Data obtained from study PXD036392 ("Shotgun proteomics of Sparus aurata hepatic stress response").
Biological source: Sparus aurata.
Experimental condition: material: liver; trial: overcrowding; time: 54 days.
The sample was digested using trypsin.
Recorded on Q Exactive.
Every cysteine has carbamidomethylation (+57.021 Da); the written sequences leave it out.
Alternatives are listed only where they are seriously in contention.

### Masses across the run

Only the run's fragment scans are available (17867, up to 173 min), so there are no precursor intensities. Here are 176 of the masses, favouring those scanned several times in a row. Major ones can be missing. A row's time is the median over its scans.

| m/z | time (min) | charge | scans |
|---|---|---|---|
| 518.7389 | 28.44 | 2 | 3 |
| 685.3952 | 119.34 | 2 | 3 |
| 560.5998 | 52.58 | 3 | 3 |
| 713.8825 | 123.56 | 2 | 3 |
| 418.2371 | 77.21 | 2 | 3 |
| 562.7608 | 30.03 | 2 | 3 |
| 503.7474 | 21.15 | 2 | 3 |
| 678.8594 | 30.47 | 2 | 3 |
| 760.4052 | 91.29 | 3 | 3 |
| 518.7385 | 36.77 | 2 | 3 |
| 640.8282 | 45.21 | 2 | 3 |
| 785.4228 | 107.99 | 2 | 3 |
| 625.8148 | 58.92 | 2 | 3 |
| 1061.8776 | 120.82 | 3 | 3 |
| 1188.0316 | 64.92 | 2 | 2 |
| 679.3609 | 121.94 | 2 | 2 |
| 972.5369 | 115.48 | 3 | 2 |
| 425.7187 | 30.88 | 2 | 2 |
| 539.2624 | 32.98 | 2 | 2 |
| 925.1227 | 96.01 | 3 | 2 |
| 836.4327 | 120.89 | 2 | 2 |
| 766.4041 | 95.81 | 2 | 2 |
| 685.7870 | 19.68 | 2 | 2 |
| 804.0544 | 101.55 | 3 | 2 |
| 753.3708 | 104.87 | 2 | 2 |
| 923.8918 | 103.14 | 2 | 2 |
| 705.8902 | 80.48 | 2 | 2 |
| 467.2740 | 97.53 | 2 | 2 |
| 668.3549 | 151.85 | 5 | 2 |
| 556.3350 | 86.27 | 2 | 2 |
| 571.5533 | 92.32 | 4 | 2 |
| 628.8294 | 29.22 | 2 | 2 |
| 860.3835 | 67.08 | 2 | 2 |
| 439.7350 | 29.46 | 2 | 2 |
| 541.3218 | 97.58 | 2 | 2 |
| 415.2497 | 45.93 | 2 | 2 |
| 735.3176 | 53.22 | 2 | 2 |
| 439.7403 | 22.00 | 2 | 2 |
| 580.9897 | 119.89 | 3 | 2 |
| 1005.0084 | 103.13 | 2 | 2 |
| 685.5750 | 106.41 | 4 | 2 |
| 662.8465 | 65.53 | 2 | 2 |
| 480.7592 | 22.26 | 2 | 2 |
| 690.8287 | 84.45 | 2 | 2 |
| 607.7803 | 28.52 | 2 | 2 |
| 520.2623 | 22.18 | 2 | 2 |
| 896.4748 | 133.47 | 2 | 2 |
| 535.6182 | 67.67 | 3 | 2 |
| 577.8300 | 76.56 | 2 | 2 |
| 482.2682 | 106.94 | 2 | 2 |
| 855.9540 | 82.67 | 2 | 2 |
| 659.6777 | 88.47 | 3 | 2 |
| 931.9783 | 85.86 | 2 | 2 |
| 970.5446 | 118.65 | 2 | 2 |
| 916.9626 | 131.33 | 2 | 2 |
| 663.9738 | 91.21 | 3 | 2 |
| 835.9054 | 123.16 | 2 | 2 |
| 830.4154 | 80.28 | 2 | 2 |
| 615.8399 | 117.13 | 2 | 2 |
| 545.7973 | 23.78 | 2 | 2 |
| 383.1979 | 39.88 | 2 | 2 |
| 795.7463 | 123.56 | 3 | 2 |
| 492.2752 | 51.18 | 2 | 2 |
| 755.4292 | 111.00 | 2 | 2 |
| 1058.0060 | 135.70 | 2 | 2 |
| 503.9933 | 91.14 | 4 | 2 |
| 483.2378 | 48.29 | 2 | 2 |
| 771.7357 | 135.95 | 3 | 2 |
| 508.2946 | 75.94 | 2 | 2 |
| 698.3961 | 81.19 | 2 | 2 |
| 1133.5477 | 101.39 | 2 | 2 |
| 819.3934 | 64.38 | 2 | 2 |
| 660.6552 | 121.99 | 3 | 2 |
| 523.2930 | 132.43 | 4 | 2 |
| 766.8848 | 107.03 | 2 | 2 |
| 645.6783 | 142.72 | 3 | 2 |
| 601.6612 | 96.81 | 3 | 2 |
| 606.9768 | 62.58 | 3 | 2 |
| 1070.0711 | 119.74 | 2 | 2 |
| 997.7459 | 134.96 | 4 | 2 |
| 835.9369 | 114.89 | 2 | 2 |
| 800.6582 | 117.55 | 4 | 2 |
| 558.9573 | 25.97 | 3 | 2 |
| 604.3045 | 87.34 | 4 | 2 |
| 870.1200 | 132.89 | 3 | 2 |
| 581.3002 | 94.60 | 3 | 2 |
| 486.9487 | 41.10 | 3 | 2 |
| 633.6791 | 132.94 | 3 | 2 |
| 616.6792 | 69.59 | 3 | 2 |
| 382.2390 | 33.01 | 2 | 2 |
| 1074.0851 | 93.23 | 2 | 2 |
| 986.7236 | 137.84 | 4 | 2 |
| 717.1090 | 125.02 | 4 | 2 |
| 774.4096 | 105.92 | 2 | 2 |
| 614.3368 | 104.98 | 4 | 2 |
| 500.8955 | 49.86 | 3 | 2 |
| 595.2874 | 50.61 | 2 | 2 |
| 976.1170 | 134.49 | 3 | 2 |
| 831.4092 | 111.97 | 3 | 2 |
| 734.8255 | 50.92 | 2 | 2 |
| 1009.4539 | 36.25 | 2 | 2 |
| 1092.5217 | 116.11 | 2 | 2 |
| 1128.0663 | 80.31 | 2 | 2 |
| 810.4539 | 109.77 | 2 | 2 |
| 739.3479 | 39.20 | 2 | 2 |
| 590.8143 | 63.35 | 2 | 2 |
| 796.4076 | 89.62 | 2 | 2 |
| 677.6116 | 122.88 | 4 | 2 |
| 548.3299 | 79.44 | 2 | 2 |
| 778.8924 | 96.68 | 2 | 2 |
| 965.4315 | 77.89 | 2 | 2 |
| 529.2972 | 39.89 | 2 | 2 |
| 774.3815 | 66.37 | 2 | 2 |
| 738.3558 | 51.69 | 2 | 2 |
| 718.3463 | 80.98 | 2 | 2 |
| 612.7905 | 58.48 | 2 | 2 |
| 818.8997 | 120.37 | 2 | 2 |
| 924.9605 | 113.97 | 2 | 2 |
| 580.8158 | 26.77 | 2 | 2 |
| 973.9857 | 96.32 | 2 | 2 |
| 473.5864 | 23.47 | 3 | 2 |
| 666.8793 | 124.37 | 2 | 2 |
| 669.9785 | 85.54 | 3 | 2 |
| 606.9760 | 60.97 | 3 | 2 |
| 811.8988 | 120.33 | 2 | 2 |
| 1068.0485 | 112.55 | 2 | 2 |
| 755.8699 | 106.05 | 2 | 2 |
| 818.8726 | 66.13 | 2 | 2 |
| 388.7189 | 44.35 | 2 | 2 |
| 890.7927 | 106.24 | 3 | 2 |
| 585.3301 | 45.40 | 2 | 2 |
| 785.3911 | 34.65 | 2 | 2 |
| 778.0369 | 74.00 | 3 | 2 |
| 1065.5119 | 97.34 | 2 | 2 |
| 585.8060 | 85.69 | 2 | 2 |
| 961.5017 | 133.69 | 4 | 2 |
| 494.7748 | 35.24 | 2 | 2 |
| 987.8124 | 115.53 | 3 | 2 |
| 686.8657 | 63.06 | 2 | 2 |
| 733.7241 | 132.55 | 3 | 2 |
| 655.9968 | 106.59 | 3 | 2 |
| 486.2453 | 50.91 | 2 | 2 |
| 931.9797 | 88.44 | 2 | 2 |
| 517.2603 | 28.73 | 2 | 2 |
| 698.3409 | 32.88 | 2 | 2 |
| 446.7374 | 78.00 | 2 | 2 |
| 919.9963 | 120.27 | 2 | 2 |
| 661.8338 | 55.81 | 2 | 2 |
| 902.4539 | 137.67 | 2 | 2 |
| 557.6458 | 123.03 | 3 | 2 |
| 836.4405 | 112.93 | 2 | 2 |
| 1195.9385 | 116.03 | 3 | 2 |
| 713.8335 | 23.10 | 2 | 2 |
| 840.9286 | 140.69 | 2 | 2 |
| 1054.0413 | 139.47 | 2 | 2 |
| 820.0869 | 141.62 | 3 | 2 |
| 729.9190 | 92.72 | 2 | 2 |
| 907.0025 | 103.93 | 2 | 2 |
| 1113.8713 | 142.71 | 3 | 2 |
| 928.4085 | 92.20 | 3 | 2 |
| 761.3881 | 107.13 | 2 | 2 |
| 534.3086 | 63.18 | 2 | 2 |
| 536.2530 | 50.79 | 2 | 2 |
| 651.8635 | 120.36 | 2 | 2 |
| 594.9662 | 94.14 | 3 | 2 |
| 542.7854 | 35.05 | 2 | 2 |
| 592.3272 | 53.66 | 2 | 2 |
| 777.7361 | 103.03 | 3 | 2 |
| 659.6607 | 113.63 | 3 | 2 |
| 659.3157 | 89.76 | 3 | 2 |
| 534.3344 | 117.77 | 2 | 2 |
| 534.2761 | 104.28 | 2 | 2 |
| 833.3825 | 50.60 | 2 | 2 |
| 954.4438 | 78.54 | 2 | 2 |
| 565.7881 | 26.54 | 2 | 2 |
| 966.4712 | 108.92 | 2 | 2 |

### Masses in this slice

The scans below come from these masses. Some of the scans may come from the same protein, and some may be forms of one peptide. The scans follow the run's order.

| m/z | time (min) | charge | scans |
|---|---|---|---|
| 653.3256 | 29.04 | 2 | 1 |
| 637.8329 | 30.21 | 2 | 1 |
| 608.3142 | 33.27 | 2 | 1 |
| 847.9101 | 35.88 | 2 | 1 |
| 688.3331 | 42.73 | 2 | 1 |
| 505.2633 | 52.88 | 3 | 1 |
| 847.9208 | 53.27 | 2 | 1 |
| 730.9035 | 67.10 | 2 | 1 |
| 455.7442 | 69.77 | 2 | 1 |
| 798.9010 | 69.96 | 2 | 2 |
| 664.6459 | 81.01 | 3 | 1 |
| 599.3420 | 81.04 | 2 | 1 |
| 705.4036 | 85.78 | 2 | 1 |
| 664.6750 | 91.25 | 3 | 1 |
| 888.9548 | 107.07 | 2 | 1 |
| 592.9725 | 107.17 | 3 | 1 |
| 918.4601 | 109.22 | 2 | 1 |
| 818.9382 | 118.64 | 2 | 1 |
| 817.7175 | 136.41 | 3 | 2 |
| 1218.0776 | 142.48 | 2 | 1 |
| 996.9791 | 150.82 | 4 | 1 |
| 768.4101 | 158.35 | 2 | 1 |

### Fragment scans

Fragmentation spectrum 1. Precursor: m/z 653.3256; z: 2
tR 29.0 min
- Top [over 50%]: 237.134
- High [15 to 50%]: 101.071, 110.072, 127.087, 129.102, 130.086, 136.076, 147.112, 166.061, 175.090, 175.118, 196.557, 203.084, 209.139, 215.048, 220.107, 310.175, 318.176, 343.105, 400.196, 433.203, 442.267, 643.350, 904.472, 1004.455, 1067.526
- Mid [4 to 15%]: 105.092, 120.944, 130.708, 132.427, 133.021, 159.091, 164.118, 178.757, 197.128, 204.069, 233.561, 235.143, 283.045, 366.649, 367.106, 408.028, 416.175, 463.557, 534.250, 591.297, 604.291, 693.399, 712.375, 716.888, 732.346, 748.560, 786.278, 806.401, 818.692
Assigned peaks: none
First choice: none found

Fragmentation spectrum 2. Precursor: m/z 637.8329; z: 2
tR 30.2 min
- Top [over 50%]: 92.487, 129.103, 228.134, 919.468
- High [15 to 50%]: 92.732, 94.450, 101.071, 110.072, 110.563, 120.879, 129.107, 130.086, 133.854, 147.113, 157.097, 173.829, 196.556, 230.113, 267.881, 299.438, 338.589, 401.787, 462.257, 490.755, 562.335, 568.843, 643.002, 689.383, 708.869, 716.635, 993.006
Assigned peaks: {"101.07": "a2", "129.10": "y1-H2O", "130.09": "y1-NH3", "147.11": "y1", "228.13": "b3", "462.26": "y4", "689.38": "y7", "919.47": "y9"}
First choice: AGVQTEAGVTDVK, probability 0.90
Source protein: Methylosome protein WDR77 (wdr77, A0A671TSP8)

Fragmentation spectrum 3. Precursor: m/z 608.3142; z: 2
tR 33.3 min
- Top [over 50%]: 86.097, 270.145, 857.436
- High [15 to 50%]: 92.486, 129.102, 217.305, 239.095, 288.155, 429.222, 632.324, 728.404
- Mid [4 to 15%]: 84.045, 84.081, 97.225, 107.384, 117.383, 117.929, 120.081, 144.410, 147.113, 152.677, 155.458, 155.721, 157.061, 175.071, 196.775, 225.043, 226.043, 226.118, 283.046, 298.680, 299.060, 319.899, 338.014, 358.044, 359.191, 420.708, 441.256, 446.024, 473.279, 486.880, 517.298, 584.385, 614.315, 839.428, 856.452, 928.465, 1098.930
Assigned peaks: {"84.05": "imm E-H2O", "84.08": "imm K-NH3", "86.10": "imm L/I", "129.10": "y1-H2O", "147.11": "y1", "157.06": "b2-H2O", "175.07": "b2", "226.12": "int PQ", "270.15": "b3-H2O", "288.16": "b3", "359.19": "b4", "420.71": "y7-NH3++", "429.22": "y7++", "517.30": "y4", "614.32": "y5-H2O", "632.32": "y5", "839.43": "y7-H2O", "857.44": "y7", "928.47": "y8"}
First choice: SSLAPQN(deam)EQLK, probability 0.98
Source protein: Apolipoprotein A-I (apoa1, O42175)

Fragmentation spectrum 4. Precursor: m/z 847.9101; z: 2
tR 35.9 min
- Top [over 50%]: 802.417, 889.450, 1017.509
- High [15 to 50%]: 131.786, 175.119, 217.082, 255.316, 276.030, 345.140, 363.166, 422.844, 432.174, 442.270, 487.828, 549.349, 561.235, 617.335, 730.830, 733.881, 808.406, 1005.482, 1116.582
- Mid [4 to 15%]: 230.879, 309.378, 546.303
Assigned peaks: {"175.12": "y1", "217.08": "b2", "345.14": "b3", "363.17": "int QSF", "432.17": "b4", "546.30": "y5", "561.24": "b5-H2O", "617.34": "y6", "802.42": "y8", "889.45": "y9", "1017.51": "y10", "1116.58": "y11"}
First choice: SEQSFVQSGQAGQSVR, probability 0.99
Source protein: Protein 4.1 (LOC115567493, A0A671UA40)

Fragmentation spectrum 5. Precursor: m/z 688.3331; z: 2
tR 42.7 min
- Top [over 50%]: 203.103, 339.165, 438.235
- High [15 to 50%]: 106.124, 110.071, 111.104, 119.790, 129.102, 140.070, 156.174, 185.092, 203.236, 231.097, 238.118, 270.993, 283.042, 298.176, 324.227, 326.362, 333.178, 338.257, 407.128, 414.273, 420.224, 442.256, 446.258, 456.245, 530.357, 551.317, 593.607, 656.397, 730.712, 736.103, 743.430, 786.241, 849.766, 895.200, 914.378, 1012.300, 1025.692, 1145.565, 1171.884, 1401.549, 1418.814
Assigned peaks: {"129.10": "y1-H2O", "203.10": "a2", "231.10": "b2", "333.18": "y3", "446.26": "y4", "656.40": "y6", "743.43": "y7", "1145.57": "y11"}
First choice: TEDGTESPLIADK, probability 0.90
Source protein: Inter-alpha-trypsin inhibitor heavy chain H3 (ITIH3, A0A671VC43)

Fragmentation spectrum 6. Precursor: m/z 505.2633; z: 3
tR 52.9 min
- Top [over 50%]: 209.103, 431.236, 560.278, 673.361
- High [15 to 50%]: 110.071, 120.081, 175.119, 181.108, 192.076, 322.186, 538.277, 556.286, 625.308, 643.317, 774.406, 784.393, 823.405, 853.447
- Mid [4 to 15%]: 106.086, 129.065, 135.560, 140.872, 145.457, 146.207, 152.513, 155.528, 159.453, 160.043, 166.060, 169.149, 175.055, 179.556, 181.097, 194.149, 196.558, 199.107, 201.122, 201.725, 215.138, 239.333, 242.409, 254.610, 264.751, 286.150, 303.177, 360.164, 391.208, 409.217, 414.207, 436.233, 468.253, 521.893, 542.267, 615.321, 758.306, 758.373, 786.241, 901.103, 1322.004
Assigned peaks: {"110.07": "imm H", "120.08": "imm F", "175.12": "y1", "181.10": "int PT-H2O", "181.11": "a2", "199.11": "int PT", "201.12": "int IS", "209.10": "b2", "215.14": "int TL", "286.15": "y2-NH3", "303.18": "y2", "322.19": "b3", "391.21": "b4-H2O", "409.22": "b4", "414.21": "y3-NH3", "431.24": "y3", "436.23": "y7++", "538.28": "b5-H2O", "542.27": "y4-H2O", "556.29": "b5", "560.28": "y4", "615.32": "a6", "625.31": "b6-H2O", "643.32": "b6", "673.36": "y5", "774.41": "y6", "823.41": "b8-H2O", "853.45": "y7-H2O"}
First choice: AHISFSPTLEQQR, probability 0.99
Source protein: Inter-alpha-trypsin inhibitor heavy chain H3 (ITIH3, A0A671VC43)

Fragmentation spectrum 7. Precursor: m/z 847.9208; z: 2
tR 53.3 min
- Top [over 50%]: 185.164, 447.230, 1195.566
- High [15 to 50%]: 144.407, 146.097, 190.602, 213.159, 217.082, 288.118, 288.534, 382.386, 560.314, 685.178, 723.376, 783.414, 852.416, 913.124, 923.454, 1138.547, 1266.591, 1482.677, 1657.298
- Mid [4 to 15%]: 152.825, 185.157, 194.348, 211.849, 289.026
Assigned peaks: {"185.16": "a2", "213.16": "b2", "217.08": "int SE", "288.12": "int SEA", "447.23": "y4", "560.31": "y5", "723.38": "y6", "852.42": "y7", "923.45": "y8", "1138.55": "y10", "1195.57": "y11", "1482.68": "y14"}
First choice: LVSEAGSQAEYLGTNR, probability 0.99
Source protein: Cytochrome c oxidase subunit 7A2-like, mitochondrial (LOC115596200, A0A671XYV0)

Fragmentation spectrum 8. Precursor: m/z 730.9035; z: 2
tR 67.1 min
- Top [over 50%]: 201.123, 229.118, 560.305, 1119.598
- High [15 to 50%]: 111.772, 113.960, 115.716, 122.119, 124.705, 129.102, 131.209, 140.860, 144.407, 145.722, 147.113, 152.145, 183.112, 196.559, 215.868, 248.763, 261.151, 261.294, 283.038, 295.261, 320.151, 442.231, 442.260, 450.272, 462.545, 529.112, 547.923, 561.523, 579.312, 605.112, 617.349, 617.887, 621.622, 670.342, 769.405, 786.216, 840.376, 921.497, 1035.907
Assigned peaks: {"129.10": "y1-H2O", "147.11": "y1", "201.12": "a2", "229.12": "b2", "442.23": "int PTDK", "450.27": "y4", "560.31": "y10++", "579.31": "y5", "670.34": "int PTDKVE", "921.50": "y8", "1119.60": "y10"}
First choice: EVIPTDKVEVGFK, probability 0.99
Source protein: Malate dehydrogenase (MDH1, A0A671TE49)

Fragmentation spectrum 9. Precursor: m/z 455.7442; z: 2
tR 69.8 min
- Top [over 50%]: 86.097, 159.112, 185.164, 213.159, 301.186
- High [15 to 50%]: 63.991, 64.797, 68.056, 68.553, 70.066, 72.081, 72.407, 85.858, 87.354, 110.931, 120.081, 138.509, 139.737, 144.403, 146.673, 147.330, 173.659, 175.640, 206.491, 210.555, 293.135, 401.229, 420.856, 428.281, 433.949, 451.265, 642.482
Assigned peaks: {"72.08": "imm V", "86.10": "imm L/I", "185.16": "a2", "213.16": "b2", "451.27": "y3"}
First choice: IVSCYLR, probability 0.85; or anything else, probability 0.15
Source protein: Inositol-pentakisphosphate 2-kinase (IPPK, A0A671XZV4)

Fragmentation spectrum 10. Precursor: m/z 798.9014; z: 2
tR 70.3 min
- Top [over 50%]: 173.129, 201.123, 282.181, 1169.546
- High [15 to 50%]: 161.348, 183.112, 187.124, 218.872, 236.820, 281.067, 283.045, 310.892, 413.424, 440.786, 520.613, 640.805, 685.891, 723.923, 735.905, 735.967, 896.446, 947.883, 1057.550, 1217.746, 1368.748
Assigned peaks: {"173.13": "a2", "183.11": "b2-H2O", "201.12": "b2", "282.18": "b3-H2O", "640.81": "y12-NH3++", "896.45": "y8", "1169.55": "y11"}
First choice: VTVQGSEMGAYEVVK, probability 0.60; or anything else, probability 0.40
Source protein: Malate dehydrogenase (MDH1, A0A671TE49), if the peptide is right

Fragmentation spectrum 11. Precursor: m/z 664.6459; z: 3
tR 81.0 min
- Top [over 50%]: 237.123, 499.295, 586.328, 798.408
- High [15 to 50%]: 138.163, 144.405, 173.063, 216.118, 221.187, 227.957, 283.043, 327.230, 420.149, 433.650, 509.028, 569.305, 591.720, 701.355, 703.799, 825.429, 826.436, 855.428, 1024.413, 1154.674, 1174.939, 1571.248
Assigned peaks: {"586.33": "b5", "701.36": "b6", "703.80": "y11++"}
First choice: LLMDLDISM(ox)RTVDCFF, probability 0.40; or anything else, probability 0.60
Source protein: mitogen-activated protein kinase kinase (MAP2K6, A0A671YP87), if the peptide is right

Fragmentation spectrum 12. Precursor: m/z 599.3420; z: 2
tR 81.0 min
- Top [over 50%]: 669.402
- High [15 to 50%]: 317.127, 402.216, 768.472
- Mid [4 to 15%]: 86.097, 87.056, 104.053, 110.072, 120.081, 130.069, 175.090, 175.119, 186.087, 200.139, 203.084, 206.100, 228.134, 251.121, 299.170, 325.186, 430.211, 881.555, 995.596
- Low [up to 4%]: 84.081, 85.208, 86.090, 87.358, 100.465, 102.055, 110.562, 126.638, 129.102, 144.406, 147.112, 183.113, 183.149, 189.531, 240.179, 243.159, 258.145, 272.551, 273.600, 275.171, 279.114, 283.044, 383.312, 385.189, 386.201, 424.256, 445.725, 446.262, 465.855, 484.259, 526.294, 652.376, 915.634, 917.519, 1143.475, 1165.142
Assigned peaks: {"86.10": "imm L/I", "87.06": "imm N", "104.05": "imm M", "175.09": "a2", "175.12": "y1", "186.09": "int AN", "200.14": "int NI-CO", "203.08": "b2", "228.13": "int NI", "299.17": "int ANI", "317.13": "b3", "325.19": "int PLN", "402.22": "a4", "424.26": "int NIVP", "430.21": "b4", "652.38": "y6-NH3", "669.40": "y6", "768.47": "y7", "881.56": "y8", "995.60": "y9"}
First choice: MANIVPLNVAR, probability 0.99
Source protein: Cytochrome P450 2J6-like (LOC115591998, A0A671W4Q3)

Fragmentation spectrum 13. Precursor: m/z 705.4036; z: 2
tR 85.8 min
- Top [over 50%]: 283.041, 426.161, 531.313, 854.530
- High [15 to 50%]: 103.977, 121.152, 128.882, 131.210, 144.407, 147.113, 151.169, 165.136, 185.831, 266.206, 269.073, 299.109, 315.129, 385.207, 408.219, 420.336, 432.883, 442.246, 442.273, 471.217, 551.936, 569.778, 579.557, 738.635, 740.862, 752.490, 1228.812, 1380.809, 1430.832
Assigned peaks: {"147.11": "y1", "315.13": "b3", "385.21": "int PSTV", "426.16": "b4-NH3", "531.31": "y5", "854.53": "y8"}
First choice: QGEQIPLIPSTVK, probability 0.90
Source protein: Monoacylglycerol lipase ABHD6a (ABHD6a, A0A023I9D3)

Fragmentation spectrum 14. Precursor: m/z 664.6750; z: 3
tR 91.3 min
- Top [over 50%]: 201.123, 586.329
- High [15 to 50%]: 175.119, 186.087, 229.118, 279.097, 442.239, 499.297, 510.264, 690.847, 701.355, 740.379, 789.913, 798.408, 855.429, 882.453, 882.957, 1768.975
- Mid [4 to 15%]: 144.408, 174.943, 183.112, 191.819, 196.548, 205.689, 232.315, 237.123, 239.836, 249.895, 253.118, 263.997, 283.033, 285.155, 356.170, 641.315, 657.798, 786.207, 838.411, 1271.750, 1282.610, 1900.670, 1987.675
Assigned peaks: {"175.12": "y1", "201.12": "a2", "229.12": "b2", "285.16": "int GQV", "510.26": "y9++", "641.32": "y11++", "690.85": "y12++", "740.38": "y13++", "789.91": "y14++", "882.45": "y16++", "882.96": "y16++ isotope"}
First choice: DLGQVVVFDATNTTAERR, probability 0.90
Source protein: 6-phosphofructo-2-kinase/fructose-2, 6-bisphosphatase (Q9YGX7)

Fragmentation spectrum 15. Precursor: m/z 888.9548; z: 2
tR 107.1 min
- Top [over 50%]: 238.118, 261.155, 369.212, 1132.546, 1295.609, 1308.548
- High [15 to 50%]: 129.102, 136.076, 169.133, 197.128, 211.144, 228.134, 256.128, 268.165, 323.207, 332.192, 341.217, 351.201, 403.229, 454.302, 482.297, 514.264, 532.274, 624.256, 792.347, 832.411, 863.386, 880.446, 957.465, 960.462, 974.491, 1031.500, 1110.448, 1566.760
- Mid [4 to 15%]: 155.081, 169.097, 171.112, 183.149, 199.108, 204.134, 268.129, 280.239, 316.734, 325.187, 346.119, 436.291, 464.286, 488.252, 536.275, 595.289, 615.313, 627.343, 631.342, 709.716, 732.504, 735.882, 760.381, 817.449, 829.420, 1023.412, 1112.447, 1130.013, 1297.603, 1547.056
Assigned peaks: {"129.10": "y1-H2O", "136.08": "imm Y", "155.08": "int PG", "183.15": "a2", "204.13": "y2", "211.14": "b2", "238.12": "int PGT-H2O", "256.13": "int PGT", "261.16": "y3", "268.17": "b3", "332.19": "y4", "341.22": "a4", "351.20": "b4-H2O", "369.21": "b4", "403.23": "y5", "454.30": "a5", "464.29": "b5-H2O", "482.30": "b5", "514.26": "y6-H2O", "532.27": "y6", "627.34": "b6-H2O", "631.34": "y7", "760.38": "y8", "817.45": "b8", "832.41": "y17++", "880.45": "prec-NH3++", "960.46": "y10", "1031.50": "y11", "1132.55": "y12", "1295.61": "y13", "1566.76": "y16"}
First choice: LPGTIYTAAEEVEAAGGK, probability 0.99
Source protein: Hydroxysteroid dehydrogenase-like protein 2 (HSDL2, A0A671W370)

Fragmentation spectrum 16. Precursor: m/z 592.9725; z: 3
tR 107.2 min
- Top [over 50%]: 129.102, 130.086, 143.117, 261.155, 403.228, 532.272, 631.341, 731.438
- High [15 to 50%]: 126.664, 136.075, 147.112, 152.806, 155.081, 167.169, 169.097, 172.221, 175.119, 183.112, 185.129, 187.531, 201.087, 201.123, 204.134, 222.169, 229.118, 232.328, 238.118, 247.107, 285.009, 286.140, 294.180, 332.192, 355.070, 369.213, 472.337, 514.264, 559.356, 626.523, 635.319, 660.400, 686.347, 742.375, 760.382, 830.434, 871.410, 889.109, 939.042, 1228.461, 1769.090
The same neutral mass as scan 15, at another charge and at about the same time. The peaks in common include scan 15's b4, y2, y3, y4, y5, y6, y7 and y8.
Assigned peaks: {"129.10": "y1-H2O", "130.09": "y1-NH3", "136.08": "imm Y", "147.11": "y1", "204.13": "y2", "261.16": "y3", "332.19": "y4", "369.21": "b4", "403.23": "y5", "514.26": "y6-H2O", "532.27": "y6", "631.34": "y7", "742.38": "y8-H2O", "760.38": "y8", "871.41": "y9-H2O"}
First choice: LPGTIYTAAEEVEAAGGK, probability 0.99
Source protein: Hydroxysteroid dehydrogenase-like protein 2 (HSDL2, A0A671W370)

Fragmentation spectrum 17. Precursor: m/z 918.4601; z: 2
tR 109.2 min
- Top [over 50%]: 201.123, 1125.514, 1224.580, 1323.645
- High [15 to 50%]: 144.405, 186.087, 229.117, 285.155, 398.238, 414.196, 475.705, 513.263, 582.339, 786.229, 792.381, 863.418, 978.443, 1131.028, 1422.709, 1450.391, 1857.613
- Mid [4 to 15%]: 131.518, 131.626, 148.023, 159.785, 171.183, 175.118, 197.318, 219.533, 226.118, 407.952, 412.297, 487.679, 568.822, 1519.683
Assigned peaks: {"175.12": "y1", "186.09": "int GQ", "201.12": "a2", "229.12": "b2", "285.16": "int GQV", "398.24": "int LGQV", "414.20": "b4", "513.26": "b5", "792.38": "y7", "863.42": "y8", "978.44": "y9", "1125.51": "y10", "1224.58": "y11", "1323.65": "y12", "1422.71": "y13"}
First choice: DLGQVVVFDATNTTAER, probability 0.99
Source protein: 6-phosphofructo-2-kinase/fructose-2, 6-bisphosphatase (Q9YGX7)

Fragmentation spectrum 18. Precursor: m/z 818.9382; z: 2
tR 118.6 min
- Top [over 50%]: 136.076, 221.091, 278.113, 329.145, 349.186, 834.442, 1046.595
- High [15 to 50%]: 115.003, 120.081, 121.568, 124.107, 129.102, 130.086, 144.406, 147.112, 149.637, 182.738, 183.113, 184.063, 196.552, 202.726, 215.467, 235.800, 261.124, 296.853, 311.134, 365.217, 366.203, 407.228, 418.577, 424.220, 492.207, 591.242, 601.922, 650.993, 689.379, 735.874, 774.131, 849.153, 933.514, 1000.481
Assigned peaks: {"120.08": "imm F", "129.10": "y1-H2O", "130.09": "y1-NH3", "136.08": "imm Y", "147.11": "y1", "221.09": "b2", "278.11": "b3", "329.15": "int GGVD", "365.22": "y3", "492.21": "b5", "834.44": "y8", "933.51": "y9", "1046.60": "y10"}
First choice: YGGVDVLVNNAGIAFK, probability 0.99
Source protein: carbonyl reductase (NADPH) (K7P680)

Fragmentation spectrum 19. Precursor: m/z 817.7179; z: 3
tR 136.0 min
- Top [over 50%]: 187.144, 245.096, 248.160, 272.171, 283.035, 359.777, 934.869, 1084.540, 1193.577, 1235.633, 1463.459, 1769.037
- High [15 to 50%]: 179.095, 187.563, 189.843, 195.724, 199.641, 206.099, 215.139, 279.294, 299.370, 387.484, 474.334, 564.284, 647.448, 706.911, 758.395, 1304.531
Assigned peaks: {"187.14": "a2", "215.14": "b2", "248.16": "y2", "1084.54": "y9"}
First choice: TLQGSVSPM(ox)TDSFYNTVMEVTK, probability 0.55; or anything else, probability 0.45
Source protein: Apolipoprotein A-I (apoa1, O42175), if the peptide is right

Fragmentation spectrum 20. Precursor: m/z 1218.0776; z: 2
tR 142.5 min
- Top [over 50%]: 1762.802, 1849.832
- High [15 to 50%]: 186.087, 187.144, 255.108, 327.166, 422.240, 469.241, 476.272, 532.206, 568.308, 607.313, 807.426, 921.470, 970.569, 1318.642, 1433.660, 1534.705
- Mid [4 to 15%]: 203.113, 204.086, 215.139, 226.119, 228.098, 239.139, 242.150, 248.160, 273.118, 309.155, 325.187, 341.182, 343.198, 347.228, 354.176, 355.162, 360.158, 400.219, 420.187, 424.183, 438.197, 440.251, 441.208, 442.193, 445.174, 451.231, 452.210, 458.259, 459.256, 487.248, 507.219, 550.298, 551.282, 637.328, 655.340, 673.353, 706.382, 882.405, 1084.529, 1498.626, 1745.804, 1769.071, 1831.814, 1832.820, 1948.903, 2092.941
Assigned peaks: {"186.09": "int QG", "187.14": "a2", "215.14": "b2", "242.15": "int LQ", "248.16": "y2", "255.11": "int QGS-H2O", "273.12": "int QGS", "325.19": "b3-H2O", "343.20": "b3", "347.23": "y3", "360.16": "int VME", "400.22": "b4", "445.17": "int PMTD", "458.26": "y4-H2O", "459.26": "a5", "469.24": "b5-H2O", "476.27": "y4", "487.25": "b5", "532.21": "int PMTDS", "568.31": "b6-H2O", "607.31": "y5", "655.34": "b7-H2O", "673.35": "b7", "706.38": "y6", "807.43": "y7", "921.47": "y8", "1084.53": "y9", "1318.64": "y11", "1433.66": "y12", "1534.71": "y13", "1762.80": "y15", "1831.81": "y16-H2O", "1832.82": "y16-NH3", "1849.83": "y16", "1948.90": "y17", "2092.94": "y19"}
First choice: TLQGSVSPMTDSFYNTVMEVTK, probability 0.99
Source protein: Apolipoprotein A-I (apoa1, O42175)

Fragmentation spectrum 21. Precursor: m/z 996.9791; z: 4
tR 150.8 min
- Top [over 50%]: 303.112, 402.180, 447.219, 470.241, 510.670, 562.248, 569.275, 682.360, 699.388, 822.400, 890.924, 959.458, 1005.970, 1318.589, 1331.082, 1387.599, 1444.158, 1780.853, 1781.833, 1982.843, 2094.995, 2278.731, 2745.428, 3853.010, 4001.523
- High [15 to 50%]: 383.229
Assigned peaks: {"303.11": "b3", "402.18": "b4", "447.22": "y4", "562.25": "y5", "569.28": "b6-NH3", "682.36": "b7-NH3", "699.39": "b7", "822.40": "y7", "890.92": "y15++", "959.46": "y8", "1005.97": "y17++", "1780.85": "y15"}
First choice: GNMVLAILTSVLNDESMWETPHTFNPQHFLDQDGK, probability 0.90
Source protein: Cytochrome P450 2J6-like (LOC115591998, A0A671W4Q3)

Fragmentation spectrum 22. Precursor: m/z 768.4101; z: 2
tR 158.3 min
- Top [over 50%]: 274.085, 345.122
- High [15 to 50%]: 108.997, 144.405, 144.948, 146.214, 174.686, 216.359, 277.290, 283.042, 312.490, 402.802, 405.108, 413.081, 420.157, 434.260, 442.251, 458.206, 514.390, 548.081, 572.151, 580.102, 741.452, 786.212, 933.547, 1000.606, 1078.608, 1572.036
Assigned peaks: {"274.09": "b2", "345.12": "b3", "434.26": "y4", "458.21": "b4", "1078.61": "y10"}
First choice: (fo)-MNAIFEIIAASVTK, probability 0.40; or anything else, probability 0.60
Source protein: Apolipoprotein A-I (apoa1, O42175), if the peptide is right

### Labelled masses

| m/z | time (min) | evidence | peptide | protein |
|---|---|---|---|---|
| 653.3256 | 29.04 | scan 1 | unknown | - |
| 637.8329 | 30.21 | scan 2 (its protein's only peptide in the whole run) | AGVQTEAGVTDVK | wdr77 (rests on one peptide) |
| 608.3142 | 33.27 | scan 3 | SSLAPQN(deam)EQLK | apoa1 |
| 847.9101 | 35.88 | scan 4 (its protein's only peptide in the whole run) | SEQSFVQSGQAGQSVR | Protein 4.1 (A0A671UA40) (rests on one peptide) |
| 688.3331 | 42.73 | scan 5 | TEDGTESPLIADK | ITIH3 |
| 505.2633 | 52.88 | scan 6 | AHISFSPTLEQQR | ITIH3 |
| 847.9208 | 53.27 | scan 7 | LVSEAGSQAEYLGTNR | Cytochrome c oxidase subunit 7A2-like, mitochondrial (A0A671XYV0) |
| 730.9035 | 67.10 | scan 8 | EVIPTDKVEVGFK | MDH1 |
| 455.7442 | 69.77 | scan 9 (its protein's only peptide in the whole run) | IVSCYLR | IPPK (rests on one peptide) |
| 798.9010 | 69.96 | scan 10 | VTVQGSEMGAYEVVK (uncertain) | MDH1, if the peptide is right |
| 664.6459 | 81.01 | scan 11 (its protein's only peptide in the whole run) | LLMDLDISM(ox)RTVDCFF (only a guess) | MAP2K6, if the peptide is right (rests on one peptide) |
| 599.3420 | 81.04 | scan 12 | MANIVPLNVAR | Cytochrome P450 2J6-like (A0A671W4Q3) |
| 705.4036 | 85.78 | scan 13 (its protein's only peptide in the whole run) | QGEQIPLIPSTVK | ABHD6a (rests on one peptide) |
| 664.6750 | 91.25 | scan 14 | DLGQVVVFDATNTTAERR | 6-phosphofructo-2-kinase/fructose-2, 6-bisphosphatase (Q9YGX7) |
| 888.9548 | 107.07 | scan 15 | LPGTIYTAAEEVEAAGGK | HSDL2 |
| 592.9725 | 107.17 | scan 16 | LPGTIYTAAEEVEAAGGK | HSDL2 |
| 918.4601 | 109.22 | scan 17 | DLGQVVVFDATNTTAER | 6-phosphofructo-2-kinase/fructose-2, 6-bisphosphatase (Q9YGX7) |
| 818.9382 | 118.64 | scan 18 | YGGVDVLVNNAGIAFK | carbonyl reductase (NADPH) (K7P680) |
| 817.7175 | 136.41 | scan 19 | TLQGSVSPM(ox)TDSFYNTVMEVTK (uncertain) | apoa1, if the peptide is right |
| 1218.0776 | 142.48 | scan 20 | TLQGSVSPMTDSFYNTVMEVTK | apoa1 |
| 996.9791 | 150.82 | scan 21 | GNMVLAILTSVLNDESMWETPHTFNPQHFLDQDGK | Cytochrome P450 2J6-like (A0A671W4Q3) |
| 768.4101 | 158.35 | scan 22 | (fo)-MNAIFEIIAASVTK (only a guess) | apoa1, if the peptide is right |

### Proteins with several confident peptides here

- Scans 3 and 20: 2 peptides of Apolipoprotein A-I (apoa1, O42175). These scans cover residues 79-100 and 115-125 of its 260 residues. Scans 19 and 22 may belong here too.
- Scans 5 and 6: 2 peptides of Inter-alpha-trypsin inhibitor heavy chain H3 (ITIH3, A0A671VC43). These scans cover residues 235-247 and 613-625 of its 886 residues.
- Scans 12 and 21: 2 peptides of Cytochrome P450 2J6-like (LOC115591998, A0A671W4Q3). These scans cover residues 370-380 and 396-430 of its 500 residues.
- Scans 14 and 17: 2 peptides of 6-phosphofructo-2-kinase/fructose-2, 6-bisphosphatase (Q9YGX7). These scans cover residues 122-139 of its 470 residues.